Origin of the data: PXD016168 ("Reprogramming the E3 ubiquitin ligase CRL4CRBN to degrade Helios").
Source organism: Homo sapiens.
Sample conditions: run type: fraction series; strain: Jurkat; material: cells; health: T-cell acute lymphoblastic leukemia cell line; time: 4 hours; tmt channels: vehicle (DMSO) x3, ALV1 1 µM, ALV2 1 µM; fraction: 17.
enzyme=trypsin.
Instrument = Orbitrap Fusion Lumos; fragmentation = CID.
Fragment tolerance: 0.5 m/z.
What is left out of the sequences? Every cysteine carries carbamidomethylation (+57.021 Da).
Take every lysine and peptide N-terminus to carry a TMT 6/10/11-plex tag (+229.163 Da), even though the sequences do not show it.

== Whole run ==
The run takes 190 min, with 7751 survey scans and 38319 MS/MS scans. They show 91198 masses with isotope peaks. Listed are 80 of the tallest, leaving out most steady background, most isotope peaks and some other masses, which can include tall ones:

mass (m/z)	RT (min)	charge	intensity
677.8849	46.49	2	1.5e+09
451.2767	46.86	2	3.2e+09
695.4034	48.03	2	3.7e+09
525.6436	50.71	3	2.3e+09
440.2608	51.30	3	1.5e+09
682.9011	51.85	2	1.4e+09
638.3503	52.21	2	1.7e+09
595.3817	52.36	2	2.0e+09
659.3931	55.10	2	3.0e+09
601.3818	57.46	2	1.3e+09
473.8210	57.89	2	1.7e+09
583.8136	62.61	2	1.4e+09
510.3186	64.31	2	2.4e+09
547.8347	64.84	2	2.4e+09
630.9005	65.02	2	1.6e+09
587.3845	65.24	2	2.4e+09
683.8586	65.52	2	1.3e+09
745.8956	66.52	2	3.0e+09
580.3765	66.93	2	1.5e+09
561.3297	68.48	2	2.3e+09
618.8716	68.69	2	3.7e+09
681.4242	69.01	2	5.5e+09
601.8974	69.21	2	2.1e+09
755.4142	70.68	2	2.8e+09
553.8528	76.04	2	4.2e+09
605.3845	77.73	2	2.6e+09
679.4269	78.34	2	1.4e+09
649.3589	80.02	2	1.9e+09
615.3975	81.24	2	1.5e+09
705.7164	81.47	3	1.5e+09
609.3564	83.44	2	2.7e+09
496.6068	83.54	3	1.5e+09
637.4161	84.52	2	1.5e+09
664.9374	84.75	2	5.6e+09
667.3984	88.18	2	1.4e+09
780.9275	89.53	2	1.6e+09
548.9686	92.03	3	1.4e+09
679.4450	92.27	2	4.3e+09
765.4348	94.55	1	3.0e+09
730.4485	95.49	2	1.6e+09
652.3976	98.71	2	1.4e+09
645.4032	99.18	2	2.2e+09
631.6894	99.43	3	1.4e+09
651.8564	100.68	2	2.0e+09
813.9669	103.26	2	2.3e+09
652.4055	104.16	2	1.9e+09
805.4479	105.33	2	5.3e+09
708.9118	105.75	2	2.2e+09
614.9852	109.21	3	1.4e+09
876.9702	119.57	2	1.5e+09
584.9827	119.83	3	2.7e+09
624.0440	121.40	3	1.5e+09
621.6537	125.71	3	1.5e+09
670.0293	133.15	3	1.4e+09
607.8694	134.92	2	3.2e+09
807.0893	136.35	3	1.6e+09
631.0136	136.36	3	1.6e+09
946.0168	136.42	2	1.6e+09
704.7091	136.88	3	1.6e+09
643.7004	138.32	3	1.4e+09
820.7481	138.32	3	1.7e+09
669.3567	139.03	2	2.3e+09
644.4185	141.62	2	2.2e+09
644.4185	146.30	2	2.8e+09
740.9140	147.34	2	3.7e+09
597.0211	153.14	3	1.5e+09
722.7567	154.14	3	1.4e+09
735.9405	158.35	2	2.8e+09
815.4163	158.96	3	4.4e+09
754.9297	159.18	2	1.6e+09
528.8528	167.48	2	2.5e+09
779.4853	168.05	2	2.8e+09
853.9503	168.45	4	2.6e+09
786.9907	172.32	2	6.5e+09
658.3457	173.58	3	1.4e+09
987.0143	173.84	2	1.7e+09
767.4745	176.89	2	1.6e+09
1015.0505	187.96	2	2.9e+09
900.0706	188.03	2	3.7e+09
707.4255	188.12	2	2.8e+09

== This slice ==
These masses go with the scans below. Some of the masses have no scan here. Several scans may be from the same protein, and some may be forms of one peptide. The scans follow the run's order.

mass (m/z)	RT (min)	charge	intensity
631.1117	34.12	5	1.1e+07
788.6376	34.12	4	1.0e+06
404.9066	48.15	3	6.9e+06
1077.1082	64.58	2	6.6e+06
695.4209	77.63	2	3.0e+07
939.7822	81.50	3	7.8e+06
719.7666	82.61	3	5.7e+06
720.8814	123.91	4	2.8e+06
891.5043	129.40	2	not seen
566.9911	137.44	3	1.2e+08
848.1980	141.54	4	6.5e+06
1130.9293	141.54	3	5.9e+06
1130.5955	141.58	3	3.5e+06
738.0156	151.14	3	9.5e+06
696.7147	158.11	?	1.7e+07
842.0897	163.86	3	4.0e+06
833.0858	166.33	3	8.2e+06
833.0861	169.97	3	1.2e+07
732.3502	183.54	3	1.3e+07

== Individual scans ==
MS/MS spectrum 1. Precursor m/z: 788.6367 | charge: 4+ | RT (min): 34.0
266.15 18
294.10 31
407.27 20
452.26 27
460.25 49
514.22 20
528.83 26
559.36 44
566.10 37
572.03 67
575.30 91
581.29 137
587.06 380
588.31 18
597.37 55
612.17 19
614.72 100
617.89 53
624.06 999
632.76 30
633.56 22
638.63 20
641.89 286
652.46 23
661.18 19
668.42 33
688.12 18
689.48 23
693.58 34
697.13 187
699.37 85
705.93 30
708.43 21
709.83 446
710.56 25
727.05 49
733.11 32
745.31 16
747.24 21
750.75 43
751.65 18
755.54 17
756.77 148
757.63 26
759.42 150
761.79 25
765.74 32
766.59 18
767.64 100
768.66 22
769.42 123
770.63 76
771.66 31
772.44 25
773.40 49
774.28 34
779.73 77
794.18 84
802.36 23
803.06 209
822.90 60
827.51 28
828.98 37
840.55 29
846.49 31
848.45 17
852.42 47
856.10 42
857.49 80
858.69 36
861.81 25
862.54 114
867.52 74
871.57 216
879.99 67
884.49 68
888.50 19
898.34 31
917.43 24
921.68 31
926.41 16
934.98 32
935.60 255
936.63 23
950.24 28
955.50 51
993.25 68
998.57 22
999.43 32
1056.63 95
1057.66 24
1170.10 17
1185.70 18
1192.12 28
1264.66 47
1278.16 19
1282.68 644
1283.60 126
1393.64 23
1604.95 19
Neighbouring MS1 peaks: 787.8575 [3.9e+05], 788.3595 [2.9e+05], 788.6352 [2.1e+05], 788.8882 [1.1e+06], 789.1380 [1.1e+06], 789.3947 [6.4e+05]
Marked peaks: 624.06 is b12+++, 1282.68 is y12, 709.83 is b8++, 641.89 is y12++, 935.60 is b12++, 871.57 is b11++, 803.06 is b10++, 697.13 is y13-H2O++, 759.42 is b9++, 756.77 is b16+++, 1283.60 is y12 13C, 769.42 is y7, 862.54 is b11-H2O++, 1056.63 is y10, 699.37 is b14+++, 794.18 is b10-H2O++, 884.49 is y8, 597.37 is y5, 460.25 is y4, 668.42 is y6, 705.93 is y13++, 1192.12 is b17++, 1057.66 is y10 13C
Candidate sequences:
1. KPECGSWDVSHQPETADTAHGVER | 0.99

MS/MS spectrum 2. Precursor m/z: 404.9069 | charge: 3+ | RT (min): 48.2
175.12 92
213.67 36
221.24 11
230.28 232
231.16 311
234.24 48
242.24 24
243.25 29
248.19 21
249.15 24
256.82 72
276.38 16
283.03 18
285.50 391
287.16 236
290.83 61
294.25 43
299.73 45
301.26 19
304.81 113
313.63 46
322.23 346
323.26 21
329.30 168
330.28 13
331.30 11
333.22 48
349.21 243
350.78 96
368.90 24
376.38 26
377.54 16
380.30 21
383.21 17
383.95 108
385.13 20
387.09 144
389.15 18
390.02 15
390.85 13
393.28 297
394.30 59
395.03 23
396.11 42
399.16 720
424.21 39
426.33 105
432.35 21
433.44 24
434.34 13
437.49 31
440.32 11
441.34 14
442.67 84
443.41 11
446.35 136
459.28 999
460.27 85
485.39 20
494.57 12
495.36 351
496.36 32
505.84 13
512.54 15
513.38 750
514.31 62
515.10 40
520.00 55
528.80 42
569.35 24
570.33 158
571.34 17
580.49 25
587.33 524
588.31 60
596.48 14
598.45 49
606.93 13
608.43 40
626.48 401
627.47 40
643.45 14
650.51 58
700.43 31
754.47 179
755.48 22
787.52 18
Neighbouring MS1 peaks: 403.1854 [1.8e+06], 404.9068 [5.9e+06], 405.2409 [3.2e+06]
Marked peaks: 459.28 is y3, 513.38 is b3, 399.16 is precursor-H2O+++, 587.33 is y4, 626.48 is b4, 495.36 is b3-H2O, 322.23 is y2, 230.28 is y3++, 754.47 is b5, 329.30 is b1, 570.33 is y4-NH3, 446.35 is b6++, 304.81 is b4-H2O++, 426.33 is b2, 350.78 is y5++, 175.12 is y1, 460.27 is y3 13C, 442.67 is y7++, 514.31 is b3 13C, 588.31 is y4 13C, 520.00 is b7++, 294.25 is y4++, 627.47 is b4 13C, 608.43 is b4-H2O, 496.36 is b3-H2O 13C, 700.43 is y5, 755.48 is b5 13C, 571.34 is y4-NH3 13C
Candidate sequences:
1. VPSLQHFR | 0.99

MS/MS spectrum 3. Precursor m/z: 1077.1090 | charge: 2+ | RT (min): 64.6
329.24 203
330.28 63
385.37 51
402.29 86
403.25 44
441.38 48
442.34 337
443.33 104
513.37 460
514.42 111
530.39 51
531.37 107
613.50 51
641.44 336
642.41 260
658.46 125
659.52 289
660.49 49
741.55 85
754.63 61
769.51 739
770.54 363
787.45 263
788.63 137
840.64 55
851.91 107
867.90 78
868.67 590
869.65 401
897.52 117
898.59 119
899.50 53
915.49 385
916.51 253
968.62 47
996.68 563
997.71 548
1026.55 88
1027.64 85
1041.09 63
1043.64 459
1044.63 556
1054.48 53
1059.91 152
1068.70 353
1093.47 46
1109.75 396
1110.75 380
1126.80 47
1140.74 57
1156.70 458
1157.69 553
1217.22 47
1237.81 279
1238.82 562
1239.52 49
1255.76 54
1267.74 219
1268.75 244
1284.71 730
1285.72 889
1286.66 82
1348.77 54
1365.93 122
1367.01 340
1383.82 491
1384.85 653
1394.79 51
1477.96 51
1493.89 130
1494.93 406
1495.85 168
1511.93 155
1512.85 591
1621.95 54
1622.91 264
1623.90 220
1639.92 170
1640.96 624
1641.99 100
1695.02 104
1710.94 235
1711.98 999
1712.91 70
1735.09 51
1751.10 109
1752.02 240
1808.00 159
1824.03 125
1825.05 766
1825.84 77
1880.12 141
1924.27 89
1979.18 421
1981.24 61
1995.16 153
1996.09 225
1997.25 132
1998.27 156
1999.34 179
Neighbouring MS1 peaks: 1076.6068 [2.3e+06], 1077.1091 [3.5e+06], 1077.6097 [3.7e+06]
Marked peaks: 769.51 is b5, 1284.71 is y10, 868.67 is b6, 996.68 is b7, 1383.82 is y11, 513.37 is b3, 1043.64 is y8, 1156.70 is y9, 869.65 is b6 13C, 1109.75 is b8, 915.49 is y7, 770.54 is b5 13C, 442.34 is b2, 641.44 is b4, 659.52 is y5, 1237.81 is b9, 1622.91 is y13-NH3, 787.45 is y6, 916.51 is y7 13C, 1710.94 is y14, 1623.90 is y13-NH3 13C, 1267.74 is y10-NH3, 329.24 is b1, 1639.92 is y13, 1511.93 is y12, 788.63 is y6 13C, 1493.89 is b11, 1824.03 is y15, 1365.93 is b10, 898.59 is y7-NH3, 897.52 is y7-H2O, 514.42 is b3 13C, 1751.10 is b13, 531.37 is y4, 443.33 is b2 13C, 1026.55 is y8-NH3, 402.29 is y3, 741.55 is a5, 840.64 is a6, 1348.77 is b10-NH3, 899.50 is y7-NH3 13C, 385.37 is y3-NH3, 613.50 is a4, 660.49 is y5 13C, 968.62 is a7
Candidate sequences:
1. VIAQQVQLQQQQEQVR isolated at M+1 | 0.45
2. VIAQQVQLQQQ(+0.98)QEQVR | 0.15
3. VIAQQVQLQ(+0.98)QQQEQVR | 0.15
4. VIAQQVQLQQ(+0.98)QQEQVR | 0.10

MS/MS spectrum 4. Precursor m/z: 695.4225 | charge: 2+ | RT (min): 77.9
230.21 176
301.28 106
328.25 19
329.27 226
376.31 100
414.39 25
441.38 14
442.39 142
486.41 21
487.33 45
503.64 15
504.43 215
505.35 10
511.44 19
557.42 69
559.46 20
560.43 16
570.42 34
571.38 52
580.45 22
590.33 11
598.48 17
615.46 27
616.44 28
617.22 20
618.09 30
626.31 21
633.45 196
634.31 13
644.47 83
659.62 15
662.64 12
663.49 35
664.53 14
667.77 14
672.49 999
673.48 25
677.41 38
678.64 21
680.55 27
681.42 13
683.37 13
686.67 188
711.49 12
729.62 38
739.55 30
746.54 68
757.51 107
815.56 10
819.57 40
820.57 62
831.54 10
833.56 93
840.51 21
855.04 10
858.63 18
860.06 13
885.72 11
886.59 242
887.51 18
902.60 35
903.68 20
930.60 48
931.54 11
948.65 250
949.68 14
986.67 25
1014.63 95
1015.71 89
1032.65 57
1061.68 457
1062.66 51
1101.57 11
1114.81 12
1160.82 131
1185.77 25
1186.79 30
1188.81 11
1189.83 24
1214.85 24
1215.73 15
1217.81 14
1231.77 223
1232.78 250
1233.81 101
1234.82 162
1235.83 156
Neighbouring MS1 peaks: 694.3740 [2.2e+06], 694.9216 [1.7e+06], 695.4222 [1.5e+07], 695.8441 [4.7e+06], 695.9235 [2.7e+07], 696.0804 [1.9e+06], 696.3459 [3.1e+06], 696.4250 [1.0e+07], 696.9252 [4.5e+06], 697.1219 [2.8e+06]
Marked peaks: 1061.68 is y7, 948.65 is y6, 886.59 is b6, 329.27 is b1, 504.43 is y2, 633.45 is y3, 686.67 is precursor-H2O++, 442.39 is b2, 757.51 is b5, 301.28 is a1, 376.31 is y1, 1014.63 is b7, 833.56 is y5, 644.47 is b4, 557.42 is b3, 746.54 is y4, 1062.66 is y7 13C, 930.60 is y6-H2O, 487.33 is y2-NH3, 739.55 is b5-H2O, 615.46 is y3-H2O, 414.39 is a2, 986.67 is a7, 486.41 is y2-H2O, 887.51 is b6 13C, 949.68 is y6 13C, 634.31 is y3 13C, 505.35 is y2 13C
Candidate sequences:
1. VIS(+27.99)SIEQK | 0.85

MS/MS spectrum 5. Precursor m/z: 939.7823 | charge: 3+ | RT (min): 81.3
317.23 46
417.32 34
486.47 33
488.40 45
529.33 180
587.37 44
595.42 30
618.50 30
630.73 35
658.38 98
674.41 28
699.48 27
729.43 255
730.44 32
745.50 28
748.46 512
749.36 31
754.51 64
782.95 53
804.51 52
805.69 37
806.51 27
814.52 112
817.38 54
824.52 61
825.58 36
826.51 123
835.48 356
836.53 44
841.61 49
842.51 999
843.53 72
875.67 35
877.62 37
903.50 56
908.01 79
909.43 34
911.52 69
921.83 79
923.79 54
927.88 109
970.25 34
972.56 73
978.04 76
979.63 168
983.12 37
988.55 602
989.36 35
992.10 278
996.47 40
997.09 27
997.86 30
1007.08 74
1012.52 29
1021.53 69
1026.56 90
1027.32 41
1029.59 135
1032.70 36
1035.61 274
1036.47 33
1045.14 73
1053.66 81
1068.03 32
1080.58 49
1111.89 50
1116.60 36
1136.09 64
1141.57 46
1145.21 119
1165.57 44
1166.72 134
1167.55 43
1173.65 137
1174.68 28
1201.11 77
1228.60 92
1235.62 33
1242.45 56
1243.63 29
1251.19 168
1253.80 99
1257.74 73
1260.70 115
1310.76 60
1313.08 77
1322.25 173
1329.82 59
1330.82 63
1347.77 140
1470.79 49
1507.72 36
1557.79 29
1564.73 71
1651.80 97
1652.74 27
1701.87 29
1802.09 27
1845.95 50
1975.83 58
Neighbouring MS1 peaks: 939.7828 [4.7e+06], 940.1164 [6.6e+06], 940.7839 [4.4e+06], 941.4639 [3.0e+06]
Marked peaks: 842.51 is b6, 988.55 is y20++, 748.46 is y6, 835.48 is y7, 992.10 is b19++, 1035.61 is b9-H2O or b20++, 729.43 is b5, 529.33 is b3, 1322.25 is b25++, 1251.19 is y25++, 979.63 is y20-H2O++, 1347.77 is y13, 1173.65 is y11, 1029.59 is y9, 1166.72 is b10, 826.51 is y16++, 1145.21 is y23++, 1260.70 is y12, 1253.80 is b11, 658.38 is b4, 1651.80 is y16, 1026.56 is b20-H2O++, 1053.66 is b9, 1201.11 is b23++, 972.56 is y8, 1045.14 is y21++, 1257.74 is b24++, 843.53 is b6 13C, 1564.73 is y15, 754.51 is y14++, 824.52 is b6-H2O, 1310.76 is b12, 782.95 is y15++, 1845.95 is b18, 1470.79 is b13, 1080.58 is y22++, 317.23 is b1, 488.40 is y4, 587.37 is y11++, 1165.57 is b22++, 836.53 is y7 13C, 1167.55 is b10 13C, 1507.72 is y14, 1116.60 is y10, 825.58 is b6-H2O 13C, 417.32 is y3, 749.36 is y6 13C, 1012.52 is y9-NH3, 1701.87 is b16, 1557.79 is b14, 674.41 is y13++, 1174.68 is y11 13C, 1652.74 is y16 13C
Candidate sequences:
1. SPDEALPGGLSGCSSGSGHSPYALER | 0.99

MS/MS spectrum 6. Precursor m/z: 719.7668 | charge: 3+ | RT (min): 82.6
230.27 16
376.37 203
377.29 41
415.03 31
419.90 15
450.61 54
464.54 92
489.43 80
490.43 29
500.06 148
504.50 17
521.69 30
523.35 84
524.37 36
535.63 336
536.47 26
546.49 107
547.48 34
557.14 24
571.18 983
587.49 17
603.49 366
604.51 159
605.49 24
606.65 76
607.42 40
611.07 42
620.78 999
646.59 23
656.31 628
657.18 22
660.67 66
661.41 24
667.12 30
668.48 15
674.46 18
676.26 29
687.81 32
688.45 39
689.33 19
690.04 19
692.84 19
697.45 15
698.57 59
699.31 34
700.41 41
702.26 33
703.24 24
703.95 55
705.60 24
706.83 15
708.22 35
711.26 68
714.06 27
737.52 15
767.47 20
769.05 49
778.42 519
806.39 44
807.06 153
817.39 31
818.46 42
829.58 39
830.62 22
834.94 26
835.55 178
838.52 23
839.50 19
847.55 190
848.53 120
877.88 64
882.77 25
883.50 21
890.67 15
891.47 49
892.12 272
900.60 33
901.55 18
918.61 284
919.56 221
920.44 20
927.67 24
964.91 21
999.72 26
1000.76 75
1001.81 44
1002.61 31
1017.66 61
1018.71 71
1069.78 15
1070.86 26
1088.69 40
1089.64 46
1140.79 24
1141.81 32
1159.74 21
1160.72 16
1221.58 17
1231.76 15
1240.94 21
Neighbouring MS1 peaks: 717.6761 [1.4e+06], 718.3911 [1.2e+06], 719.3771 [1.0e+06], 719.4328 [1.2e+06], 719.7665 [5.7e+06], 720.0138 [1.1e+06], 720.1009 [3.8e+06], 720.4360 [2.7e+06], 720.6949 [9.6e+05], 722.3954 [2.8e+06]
Marked peaks: 620.78 is b9++, 571.18 is b8++, 656.31 is b10++, 778.42 is b12++, 603.49 is y4, 535.63 is b7++, 918.61 is y7, 376.37 is y1, 847.55 is y6, 604.51 is y4 13C, 500.06 is b6++, 848.53 is y6 13C, 546.49 is y3, 464.54 is b5++, 489.43 is y2, 1017.66 is y8, 377.29 is y1 13C, 1088.69 is y9, 829.58 is y6-H2O, 547.48 is y3 13C, 900.60 is y7-H2O, 490.43 is y2 13C, 927.67 is b5, 1140.79 is b8, 646.59 is a2, 1159.74 is y10, 901.55 is y7-H2O 13C, 587.49 is b1, 1160.72 is y10 13C, 1069.78 is b7
Candidate sequences:
1. KSPGVAAAVAEDGGLK | 0.99

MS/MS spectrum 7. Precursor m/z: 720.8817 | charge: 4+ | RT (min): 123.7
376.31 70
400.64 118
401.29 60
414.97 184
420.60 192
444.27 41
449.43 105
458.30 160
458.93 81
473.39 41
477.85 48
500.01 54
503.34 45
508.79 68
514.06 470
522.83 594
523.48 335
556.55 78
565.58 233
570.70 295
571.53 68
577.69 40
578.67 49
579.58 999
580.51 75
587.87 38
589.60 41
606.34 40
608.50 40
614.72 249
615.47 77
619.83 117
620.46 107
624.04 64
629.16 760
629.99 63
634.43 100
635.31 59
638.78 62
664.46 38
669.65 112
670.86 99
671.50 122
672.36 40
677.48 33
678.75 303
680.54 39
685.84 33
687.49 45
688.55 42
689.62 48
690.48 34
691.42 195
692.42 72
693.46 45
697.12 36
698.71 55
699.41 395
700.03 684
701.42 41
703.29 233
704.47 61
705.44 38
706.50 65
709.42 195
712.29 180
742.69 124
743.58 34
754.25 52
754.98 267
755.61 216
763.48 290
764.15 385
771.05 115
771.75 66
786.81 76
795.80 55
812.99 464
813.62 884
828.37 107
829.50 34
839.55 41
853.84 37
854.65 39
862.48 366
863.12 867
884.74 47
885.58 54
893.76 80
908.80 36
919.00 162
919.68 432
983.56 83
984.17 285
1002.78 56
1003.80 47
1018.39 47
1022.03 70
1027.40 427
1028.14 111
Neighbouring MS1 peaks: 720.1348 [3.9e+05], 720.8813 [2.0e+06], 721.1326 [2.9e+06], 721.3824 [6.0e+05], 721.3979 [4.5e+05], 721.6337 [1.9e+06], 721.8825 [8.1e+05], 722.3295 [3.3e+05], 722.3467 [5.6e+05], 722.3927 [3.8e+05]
Marked peaks: 579.58 is b8++, 629.16 is b9++, 522.83 is b7++, 812.99 is y15++, 1027.40 is y19++, 699.41 is y13++, 862.48 is y16++, 678.75 is b10++, 763.48 is y14++, 691.42 is b4, 414.97 is b5++, 919.00 is y17++, 458.30 is b6++, 742.69 is b11++, 771.05 is b12++, 828.37 is b5, 634.43 is b3, 983.56 is y18++, 692.42 is b4 13C, 503.34 is b2, 839.55 is y7, 606.34 is a3, 829.50 is b5 13C
Candidate sequences:
1. CLMGHSEIVVQGLSGEDVLARPQR | 0.99

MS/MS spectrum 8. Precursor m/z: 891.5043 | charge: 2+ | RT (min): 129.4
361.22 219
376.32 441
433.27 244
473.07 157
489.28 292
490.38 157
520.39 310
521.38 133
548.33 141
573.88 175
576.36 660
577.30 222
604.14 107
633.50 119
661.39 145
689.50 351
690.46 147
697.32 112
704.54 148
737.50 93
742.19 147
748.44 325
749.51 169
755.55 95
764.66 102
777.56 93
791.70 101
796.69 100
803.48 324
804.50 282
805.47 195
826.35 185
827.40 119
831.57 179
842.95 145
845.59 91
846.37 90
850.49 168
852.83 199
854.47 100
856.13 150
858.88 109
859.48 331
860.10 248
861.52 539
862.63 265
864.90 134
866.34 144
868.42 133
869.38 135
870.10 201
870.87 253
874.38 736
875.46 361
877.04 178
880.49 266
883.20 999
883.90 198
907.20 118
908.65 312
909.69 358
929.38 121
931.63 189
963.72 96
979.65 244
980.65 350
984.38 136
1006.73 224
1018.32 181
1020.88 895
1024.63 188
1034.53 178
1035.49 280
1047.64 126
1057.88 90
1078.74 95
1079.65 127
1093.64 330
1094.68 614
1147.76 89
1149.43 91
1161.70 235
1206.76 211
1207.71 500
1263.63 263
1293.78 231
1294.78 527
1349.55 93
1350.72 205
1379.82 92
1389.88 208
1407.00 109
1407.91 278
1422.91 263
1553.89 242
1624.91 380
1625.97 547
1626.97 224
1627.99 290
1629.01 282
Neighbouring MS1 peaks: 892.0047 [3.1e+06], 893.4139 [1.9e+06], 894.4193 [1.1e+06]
Marked peaks: 874.38 is b6, 576.36 is b3 or y3, 376.32 is y1, 875.46 is b6 13C, 689.50 is b4, 1093.64 is y8, 803.48 is b5, 908.65 is y6, 489.28 is b2, 979.65 is y7, 1293.78 is y10, 361.22 is b1, 1206.76 is y9, 931.63 is b7, 704.54 is y4, 690.46 is b4 13C, 661.39 is a4, 548.33 is a3
Candidate sequences:
1. MQSINAGFQSLK | 0.99

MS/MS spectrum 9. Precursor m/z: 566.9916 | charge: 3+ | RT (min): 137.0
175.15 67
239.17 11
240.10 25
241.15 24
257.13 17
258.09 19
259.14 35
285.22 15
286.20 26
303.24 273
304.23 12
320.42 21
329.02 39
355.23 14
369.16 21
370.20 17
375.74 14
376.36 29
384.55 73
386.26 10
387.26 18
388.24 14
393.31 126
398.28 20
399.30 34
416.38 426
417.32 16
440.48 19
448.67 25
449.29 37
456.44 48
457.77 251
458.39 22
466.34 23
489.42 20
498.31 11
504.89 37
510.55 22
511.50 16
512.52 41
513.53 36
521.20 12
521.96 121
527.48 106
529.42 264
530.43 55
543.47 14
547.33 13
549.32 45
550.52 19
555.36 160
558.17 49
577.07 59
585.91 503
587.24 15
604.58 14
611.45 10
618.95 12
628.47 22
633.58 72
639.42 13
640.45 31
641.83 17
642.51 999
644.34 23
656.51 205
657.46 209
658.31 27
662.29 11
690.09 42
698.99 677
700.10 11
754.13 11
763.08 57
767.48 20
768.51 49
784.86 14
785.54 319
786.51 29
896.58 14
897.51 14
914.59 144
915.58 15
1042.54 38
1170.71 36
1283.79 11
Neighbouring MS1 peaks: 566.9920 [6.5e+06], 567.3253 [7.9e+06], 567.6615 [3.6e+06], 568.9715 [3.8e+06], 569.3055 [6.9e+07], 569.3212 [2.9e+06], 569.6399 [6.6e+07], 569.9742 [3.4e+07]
Marked peaks: 642.51 is b9++, 698.99 is b10++, 585.91 is b8++, 416.38 is y3, 785.54 is y6 or b5, 303.24 is y2, 529.42 is y4, 457.77 is y7++ or b6++, 657.46 is y5, 656.51 is b4, 914.59 is y7 or b6, 393.31 is y6++, 521.96 is b7++, 527.48 is b3, 633.58 is b9-H2O++, 175.15 is y1, 577.07 is b8-H2O++, 763.08 is b11++, 530.43 is y4 13C, 456.44 is b2, 690.09 is b10-H2O++, 1042.54 is b7, 1170.71 is b8, 399.30 is y3-NH3, 640.45 is y5-NH3, 658.31 is y5 13C, 286.20 is y2-NH3, 628.47 is a4, 767.48 is b5-H2O, 417.32 is y3 13C, 1283.79 is b9
Candidate sequences:
1. LLAEEEQQLLQR | 0.99

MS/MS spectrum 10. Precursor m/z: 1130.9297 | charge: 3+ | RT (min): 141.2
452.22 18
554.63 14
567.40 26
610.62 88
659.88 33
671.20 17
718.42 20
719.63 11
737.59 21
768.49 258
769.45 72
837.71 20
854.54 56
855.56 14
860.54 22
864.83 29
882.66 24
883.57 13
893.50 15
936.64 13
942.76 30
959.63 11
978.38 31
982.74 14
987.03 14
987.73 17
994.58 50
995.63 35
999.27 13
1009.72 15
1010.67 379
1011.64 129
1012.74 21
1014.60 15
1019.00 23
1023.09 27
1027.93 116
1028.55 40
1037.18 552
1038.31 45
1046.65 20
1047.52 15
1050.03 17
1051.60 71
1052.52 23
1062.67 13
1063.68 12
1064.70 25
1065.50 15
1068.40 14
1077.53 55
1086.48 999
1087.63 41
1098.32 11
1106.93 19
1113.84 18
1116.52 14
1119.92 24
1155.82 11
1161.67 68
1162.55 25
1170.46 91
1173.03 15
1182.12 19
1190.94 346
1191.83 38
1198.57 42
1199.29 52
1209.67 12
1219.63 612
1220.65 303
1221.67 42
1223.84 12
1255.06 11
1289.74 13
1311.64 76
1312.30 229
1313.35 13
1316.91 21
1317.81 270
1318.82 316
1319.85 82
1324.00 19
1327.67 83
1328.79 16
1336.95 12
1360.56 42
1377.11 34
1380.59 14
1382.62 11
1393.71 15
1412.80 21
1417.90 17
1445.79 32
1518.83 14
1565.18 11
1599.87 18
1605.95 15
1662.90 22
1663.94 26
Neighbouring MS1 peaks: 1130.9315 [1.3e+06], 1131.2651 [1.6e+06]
Marked peaks: 1086.48 is b19++, 1219.63 is y12, 1037.18 is y21++, 1010.67 is b7, 1190.94 is y24++, 1318.82 is y13, 1220.65 is y12 13C, 1317.81 is b10, 768.49 is y7, 1011.64 is b7 13C, 1170.46 is b21++, 610.62 is y12++, 1319.85 is y13 13C, 769.45 is y7 13C, 1051.60 is y10, 854.54 is a6, 994.58 is y9, 995.63 is y9 13C, 567.40 is b3, 1663.94 is y17 13C, 882.66 is b6, 1052.52 is y10 13C, 1662.90 is y17, 883.57 is b6 13C
Candidate sequences:
1. HISPAFQPPLPPTDGSTVVPAGPEPPPQSSR isolated at M+1 | 0.95

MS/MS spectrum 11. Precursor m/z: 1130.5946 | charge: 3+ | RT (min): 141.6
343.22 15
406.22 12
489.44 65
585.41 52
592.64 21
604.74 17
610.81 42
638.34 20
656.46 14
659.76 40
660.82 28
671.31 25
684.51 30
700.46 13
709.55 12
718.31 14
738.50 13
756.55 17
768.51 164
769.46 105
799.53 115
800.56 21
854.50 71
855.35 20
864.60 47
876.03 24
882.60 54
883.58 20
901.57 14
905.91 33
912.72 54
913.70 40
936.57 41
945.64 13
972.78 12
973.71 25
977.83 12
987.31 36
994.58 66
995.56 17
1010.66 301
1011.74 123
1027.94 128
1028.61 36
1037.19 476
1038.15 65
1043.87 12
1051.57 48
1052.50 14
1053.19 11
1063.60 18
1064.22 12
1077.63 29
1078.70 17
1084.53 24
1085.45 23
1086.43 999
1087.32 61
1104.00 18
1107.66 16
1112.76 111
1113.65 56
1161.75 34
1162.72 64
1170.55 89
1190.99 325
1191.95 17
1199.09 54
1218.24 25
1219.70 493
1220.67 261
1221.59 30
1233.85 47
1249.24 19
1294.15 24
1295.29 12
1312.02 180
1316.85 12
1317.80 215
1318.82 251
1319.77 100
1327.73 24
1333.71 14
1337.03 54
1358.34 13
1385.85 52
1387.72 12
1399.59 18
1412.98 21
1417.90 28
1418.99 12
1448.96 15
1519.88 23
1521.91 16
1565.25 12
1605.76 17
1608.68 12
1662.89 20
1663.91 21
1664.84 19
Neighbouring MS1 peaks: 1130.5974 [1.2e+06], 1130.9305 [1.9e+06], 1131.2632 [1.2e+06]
Marked peaks: 1086.43 is b19++, 1219.70 is y12, 1037.19 is y21++, 1190.99 is y24++, 1010.66 is b7, 1220.67 is y12 13C, 1318.82 is y13, 1317.80 is b10, 1312.02 is b24++, 768.51 is y7, 1011.74 is b7 13C, 769.46 is y7 13C, 1319.77 is y13 13C, 1170.55 is b21++, 994.58 is y9, 882.60 is b6, 1051.57 is y10, 936.57 is b16++, 987.31 is b17++, 1417.90 is y14, 671.31 is y6, 1663.91 is y17 13C, 883.58 is b6 13C, 1662.89 is y17, 995.56 is y9 13C, 1052.50 is y10 13C, 1418.99 is y14 13C
Candidate sequences:
1. HISPAFQPPLPPTDGSTVVPAGPEPPPQSSR | 0.98

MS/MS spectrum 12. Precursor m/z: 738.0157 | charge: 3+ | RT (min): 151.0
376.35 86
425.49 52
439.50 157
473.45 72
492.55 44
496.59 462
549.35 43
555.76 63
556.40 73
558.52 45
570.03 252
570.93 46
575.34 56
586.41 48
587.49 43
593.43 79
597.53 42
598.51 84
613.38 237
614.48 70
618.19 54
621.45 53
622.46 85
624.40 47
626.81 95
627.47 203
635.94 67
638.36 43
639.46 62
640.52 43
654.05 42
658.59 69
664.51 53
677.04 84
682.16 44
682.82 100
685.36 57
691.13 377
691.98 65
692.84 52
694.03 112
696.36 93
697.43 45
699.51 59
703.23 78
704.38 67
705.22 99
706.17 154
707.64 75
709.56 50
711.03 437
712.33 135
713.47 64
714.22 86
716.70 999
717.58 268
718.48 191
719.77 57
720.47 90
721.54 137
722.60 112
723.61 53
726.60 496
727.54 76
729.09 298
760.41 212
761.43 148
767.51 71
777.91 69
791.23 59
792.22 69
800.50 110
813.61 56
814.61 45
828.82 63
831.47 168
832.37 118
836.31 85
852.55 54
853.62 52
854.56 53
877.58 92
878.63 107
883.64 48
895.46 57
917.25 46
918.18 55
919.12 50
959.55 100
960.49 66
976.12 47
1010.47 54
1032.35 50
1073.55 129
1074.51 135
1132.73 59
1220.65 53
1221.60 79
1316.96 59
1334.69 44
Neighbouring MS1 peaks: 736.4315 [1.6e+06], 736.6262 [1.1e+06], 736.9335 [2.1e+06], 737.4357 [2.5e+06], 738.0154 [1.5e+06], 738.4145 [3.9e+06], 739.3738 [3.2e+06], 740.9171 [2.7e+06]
Marked peaks: 726.60 is b10++, 496.59 is b6++, 691.13 is b9++, 570.03 is b7++, 613.38 is y5, 760.41 is y6, 831.47 is y7, 439.50 is b5++, 1073.55 is y9, 959.55 is y8, 626.81 is b8++, 877.58 is b5, 593.43 is b3, 556.40 is y4, 614.48 is y5 13C, 960.49 is y8 13C, 575.34 is b3-H2O, 1220.65 is y10, 1334.69 is y11
Candidate sequences:
1. EFSFHNFNQAFGFM(+15.99)SR isolated at M+1 | 0.98

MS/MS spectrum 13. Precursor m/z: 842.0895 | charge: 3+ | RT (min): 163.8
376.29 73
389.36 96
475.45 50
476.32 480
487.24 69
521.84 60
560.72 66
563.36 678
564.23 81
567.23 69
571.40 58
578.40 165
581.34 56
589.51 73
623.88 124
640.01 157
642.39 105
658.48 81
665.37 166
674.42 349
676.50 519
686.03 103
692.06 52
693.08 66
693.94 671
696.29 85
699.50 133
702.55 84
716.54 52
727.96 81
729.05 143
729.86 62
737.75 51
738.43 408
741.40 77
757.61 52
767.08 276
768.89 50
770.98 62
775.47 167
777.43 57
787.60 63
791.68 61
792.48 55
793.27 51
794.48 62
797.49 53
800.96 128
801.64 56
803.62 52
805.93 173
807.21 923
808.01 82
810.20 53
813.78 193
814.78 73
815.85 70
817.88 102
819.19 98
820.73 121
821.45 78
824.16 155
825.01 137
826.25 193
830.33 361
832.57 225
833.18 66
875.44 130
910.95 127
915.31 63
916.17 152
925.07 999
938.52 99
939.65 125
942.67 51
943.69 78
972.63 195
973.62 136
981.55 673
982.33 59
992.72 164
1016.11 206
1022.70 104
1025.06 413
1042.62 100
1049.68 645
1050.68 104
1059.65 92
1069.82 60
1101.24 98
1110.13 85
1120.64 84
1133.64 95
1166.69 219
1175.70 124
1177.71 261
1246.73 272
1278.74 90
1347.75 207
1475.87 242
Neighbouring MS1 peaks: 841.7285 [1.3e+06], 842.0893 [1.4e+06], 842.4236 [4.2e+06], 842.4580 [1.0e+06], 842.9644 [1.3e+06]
Marked peaks: 925.07 is b15++, 563.36 is y5, 981.55 is b16++, 693.94 is b10-H2O++, 1049.68 is y10, 676.50 is y6, 476.32 is y4, 1025.06 is b17++, 738.43 is b11++, 674.42 is b9++, 767.08 is b12++, 1246.73 is b8, 1177.71 is y12, 1475.87 is b11, 832.57 is y8, 1166.69 is b20-H2O++, 1347.75 is b9, 1016.11 is b17-H2O++, 972.63 is b16-H2O++, 775.47 is y7, 992.72 is y9, 640.01 is y13++, 916.17 is b15-H2O++, 699.50 is b4, 875.44 is b14++, 1175.70 is b20++, 1050.68 is y10 13C, 389.36 is y3, 1133.64 is b7, 1059.65 is b18-H2O++, 1278.74 is y13, 1110.13 is b19-H2O++, 1120.64 is y11, 564.23 is y5 13C, 658.48 is y6-H2O, 589.51 is y12++, 571.40 is b3, 757.61 is y7-H2O
Candidate sequences:
1. LS(+27.99)LQNCCLTGAGCGVLSSTLR | 0.85

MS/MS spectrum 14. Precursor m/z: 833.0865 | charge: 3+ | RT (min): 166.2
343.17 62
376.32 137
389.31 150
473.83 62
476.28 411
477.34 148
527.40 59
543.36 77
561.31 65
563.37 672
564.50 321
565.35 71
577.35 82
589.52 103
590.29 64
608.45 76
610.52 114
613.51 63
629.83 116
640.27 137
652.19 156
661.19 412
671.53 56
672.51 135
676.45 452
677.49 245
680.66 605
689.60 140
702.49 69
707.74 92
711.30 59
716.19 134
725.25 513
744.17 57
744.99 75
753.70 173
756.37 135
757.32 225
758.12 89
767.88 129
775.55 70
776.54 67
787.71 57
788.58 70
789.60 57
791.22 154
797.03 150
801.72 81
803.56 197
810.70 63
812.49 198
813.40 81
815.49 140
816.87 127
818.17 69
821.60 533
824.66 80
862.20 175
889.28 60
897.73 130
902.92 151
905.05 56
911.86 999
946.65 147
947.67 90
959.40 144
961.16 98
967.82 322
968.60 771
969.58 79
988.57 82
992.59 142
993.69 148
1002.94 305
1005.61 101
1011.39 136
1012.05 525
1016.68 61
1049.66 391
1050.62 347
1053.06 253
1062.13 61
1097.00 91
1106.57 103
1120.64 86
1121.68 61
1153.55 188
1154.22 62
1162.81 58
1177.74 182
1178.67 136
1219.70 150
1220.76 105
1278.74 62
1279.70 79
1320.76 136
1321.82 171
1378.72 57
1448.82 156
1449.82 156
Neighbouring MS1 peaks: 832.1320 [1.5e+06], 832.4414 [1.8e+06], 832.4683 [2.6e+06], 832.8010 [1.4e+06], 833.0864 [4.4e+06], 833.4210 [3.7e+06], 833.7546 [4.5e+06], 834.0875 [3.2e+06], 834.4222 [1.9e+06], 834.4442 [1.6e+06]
Compared with scan 13, the neutral mass is about 27.01 Da lighter. Recurring here: that scan's y7, y9, y10, y11, y12, y12++, y13 and y13++. Shifted by that mass, divided by the ion's charge: that scan's b7 to 1106.57, b8 to 1219.70, b9 to 1320.76, b11 to 1448.82, b11++ to 725.25.
Marked peaks: 911.86 is b15++, 563.37 is y5, 680.66 is b10-H2O++, 725.25 is b11++, 676.45 is y6, 476.28 is y4, 1049.66 is y10, 967.82 is b16++, 564.50 is y5 13C, 677.49 is y6 13C, 1177.74 is y12, 862.20 is b14++, 753.70 is b12++, 1449.82 is b11 13C, 1448.82 is b11, 389.31 is y3, 1219.70 is b8, 477.34 is y4 13C, 946.65 is b6, 992.59 is y9, 815.49 is y8-NH3, 689.60 is b10++, 640.27 is y13++, 1178.67 is y12 13C, 1320.76 is b9, 1011.39 is b17++, 1220.76 is b8 13C, 1106.57 is b7, 589.52 is y12++, 947.67 is b6 13C, 1120.64 is y11, 824.66 is b13-H2O++, 543.36 is b3, 775.55 is y7, 343.17 is b1, 1278.74 is y13, 1121.68 is y11 13C, 671.53 is b4, 905.05 is y17-H2O++
Candidate sequences:
1. LSLQN(+0.98)CCLTGAGCGVLSSTLR | 0.55
2. LSLQ(+0.98)NCCLTGAGCGVLSSTLR | 0.40

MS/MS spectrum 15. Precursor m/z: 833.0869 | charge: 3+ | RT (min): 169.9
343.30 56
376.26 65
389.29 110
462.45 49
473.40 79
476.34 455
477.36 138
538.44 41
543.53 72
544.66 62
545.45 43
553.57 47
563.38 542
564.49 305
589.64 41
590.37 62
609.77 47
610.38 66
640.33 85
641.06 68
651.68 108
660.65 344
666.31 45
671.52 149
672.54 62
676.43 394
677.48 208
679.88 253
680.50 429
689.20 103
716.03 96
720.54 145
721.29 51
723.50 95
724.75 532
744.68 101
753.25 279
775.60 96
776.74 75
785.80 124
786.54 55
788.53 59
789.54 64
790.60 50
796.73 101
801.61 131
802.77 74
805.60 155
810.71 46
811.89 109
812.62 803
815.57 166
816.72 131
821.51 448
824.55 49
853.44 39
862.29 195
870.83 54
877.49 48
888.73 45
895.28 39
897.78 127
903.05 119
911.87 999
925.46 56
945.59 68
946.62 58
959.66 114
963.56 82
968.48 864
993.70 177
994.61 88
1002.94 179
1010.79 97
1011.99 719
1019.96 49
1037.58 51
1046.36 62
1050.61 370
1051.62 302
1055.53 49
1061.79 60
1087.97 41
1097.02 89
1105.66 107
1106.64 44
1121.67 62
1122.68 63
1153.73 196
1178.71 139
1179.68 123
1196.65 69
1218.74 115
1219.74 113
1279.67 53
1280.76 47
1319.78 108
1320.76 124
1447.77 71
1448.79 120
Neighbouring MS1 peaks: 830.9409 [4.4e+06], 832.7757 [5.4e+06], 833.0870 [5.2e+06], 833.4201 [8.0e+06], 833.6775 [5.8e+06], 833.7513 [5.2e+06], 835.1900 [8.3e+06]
Compared with scan 13, the neutral mass is about 27.01 Da lighter. Shared peaks include scan 13's y3, y4, y5, y6, y7, y12++ and y13++. Moved by the same mass, divided by the ion's charge: scan 13's b9 to 1320.76, b11 to 1448.79, b11++ to 724.75, b14++ to 862.29, b15++ to 911.87.
Marked peaks: 911.87 is b15++, 563.38 is y5, 724.75 is b11++, 476.34 is y4, 680.50 is b10-H2O++, 676.43 is y6, 677.48 is y6 13C, 862.29 is b14++, 815.57 is y8-NH3, 671.52 is b4, 477.36 is y4 13C, 1320.76 is b9, 1448.79 is b11, 389.29 is y3, 1105.66 is b19++, 744.68 is b12-H2O++, 716.03 is b11-H2O++, 775.60 is y7, 640.33 is y13++, 543.53 is b3, 672.54 is b4 13C, 343.30 is b1, 786.54 is b5, 589.64 is y12++
Candidate sequences:
1. LSLQN(+0.98)CCLTGAGCGVLSSTLR | 0.50
2. LSLQ(+0.98)NCCLTGAGCGVLSSTLR | 0.10

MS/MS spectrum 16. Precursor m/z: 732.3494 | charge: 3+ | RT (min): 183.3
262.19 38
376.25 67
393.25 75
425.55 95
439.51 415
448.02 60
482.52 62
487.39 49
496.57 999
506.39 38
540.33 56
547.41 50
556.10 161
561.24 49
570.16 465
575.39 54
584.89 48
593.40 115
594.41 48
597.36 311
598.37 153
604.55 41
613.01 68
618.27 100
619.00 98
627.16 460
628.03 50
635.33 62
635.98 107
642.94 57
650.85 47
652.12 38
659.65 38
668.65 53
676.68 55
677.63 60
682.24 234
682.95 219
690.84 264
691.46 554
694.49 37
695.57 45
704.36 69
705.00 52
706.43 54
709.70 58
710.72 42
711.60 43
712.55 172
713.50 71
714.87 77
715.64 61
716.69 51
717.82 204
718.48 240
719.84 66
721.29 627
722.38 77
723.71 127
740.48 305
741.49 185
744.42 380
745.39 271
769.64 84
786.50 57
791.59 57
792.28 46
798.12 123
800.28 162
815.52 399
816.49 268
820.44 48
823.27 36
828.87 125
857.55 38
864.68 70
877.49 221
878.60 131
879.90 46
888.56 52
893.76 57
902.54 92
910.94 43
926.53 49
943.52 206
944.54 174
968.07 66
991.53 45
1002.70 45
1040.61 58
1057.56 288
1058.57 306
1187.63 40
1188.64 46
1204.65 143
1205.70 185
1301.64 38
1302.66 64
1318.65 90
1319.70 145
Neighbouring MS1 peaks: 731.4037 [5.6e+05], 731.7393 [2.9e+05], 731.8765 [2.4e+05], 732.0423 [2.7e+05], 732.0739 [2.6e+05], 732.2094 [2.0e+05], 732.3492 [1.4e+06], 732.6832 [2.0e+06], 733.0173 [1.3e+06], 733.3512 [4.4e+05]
Marked peaks: 496.57 is b6++, 570.16 is b7++, 627.16 is b8++, 439.51 is b5++, 815.52 is y7, 744.42 is y6, 597.36 is y5, 740.48 is b4, 1057.56 is y9, 816.49 is y7 13C, 690.84 is b9++, 877.49 is b5, 943.52 is y8, 741.49 is b4 13C, 800.28 is b11++, 598.37 is y5 13C, 1204.65 is y10, 878.60 is b5 13C, 828.87 is b12++, 593.40 is b3, 1318.65 is y11, 393.25 is y3, 376.25 is y3-NH3, 540.33 is y4, 575.39 is b3-H2O, 926.53 is y8-NH3, 594.41 is b3 13C, 991.53 is b6, 1187.63 is y10-NH3, 262.19 is y2, 506.39 is b2
Candidate sequences:
1. EFSFHNFNQAFGFMSR | 0.99

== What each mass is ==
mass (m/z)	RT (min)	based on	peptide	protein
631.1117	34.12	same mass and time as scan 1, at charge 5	KPECGSWDVSHQPETADTAHGVER	PRRC2B
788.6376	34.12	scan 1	KPECGSWDVSHQPETADTAHGVER	PRRC2B
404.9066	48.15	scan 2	VPSLQHFR	TFAP4
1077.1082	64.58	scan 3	VIAQQVQLQQQQEQVR isolated at M+1 (uncertain)	TFAP4
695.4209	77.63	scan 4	VIS(+27.99)SIEQK	YWHAG (or a close relative)
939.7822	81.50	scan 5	SPDEALPGGLSGCSSGSGHSPYALER	PRRC2B
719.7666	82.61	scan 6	KSPGVAAAVAEDGGLK	DCUN1D5
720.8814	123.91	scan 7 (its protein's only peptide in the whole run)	CLMGHSEIVVQGLSGEDVLARPQR	PRMT6 (rests on one peptide)
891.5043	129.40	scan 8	MQSINAGFQSLK	TFAP4
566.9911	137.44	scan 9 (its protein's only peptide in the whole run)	LLAEEEQQLLQR	TRIM11 (rests on one peptide)
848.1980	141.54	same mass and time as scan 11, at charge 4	HISPAFQPPLPPTDGSTVVPAGPEPPPQSSR	ARHGAP17
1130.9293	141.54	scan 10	HISPAFQPPLPPTDGSTVVPAGPEPPPQSSR isolated at M+1	ARHGAP17
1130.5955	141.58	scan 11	HISPAFQPPLPPTDGSTVVPAGPEPPPQSSR	ARHGAP17
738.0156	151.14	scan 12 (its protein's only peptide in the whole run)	EFSFHNFNQAFGFM(+15.99)SR isolated at M+1	PCBD2 (rests on one peptide)
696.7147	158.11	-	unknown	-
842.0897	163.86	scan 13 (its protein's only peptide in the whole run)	LS(+27.99)LQNCCLTGAGCGVLSSTLR	RNH1 (rests on one peptide)
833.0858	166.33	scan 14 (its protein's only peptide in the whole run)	LSLQN(+0.98)CCLTGAGCGVLSSTLR (site uncertain)	RNH1 (rests on one peptide)
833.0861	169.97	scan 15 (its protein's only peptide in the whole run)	LSLQN(+0.98)CCLTGAGCGVLSSTLR (uncertain)	RNH1, if the peptide is right (rests on one peptide)
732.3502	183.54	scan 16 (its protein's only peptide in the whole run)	EFSFHNFNQAFGFMSR	PCBD2 (rests on one peptide)

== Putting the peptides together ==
- Scans 1 and 5: 2 peptides of Protein PRRC2B (PRRC2B, Q5JSZ5). These scans cover residues 865-888 and 1470-1495 of its 2229 residues.
- Scans 2, 3 and 8: 3 peptides of Transcription factor AP-4 (TFAP4, Q01664). These scans cover residues 11-18, 61-72 and 190-205 of its 338 residues.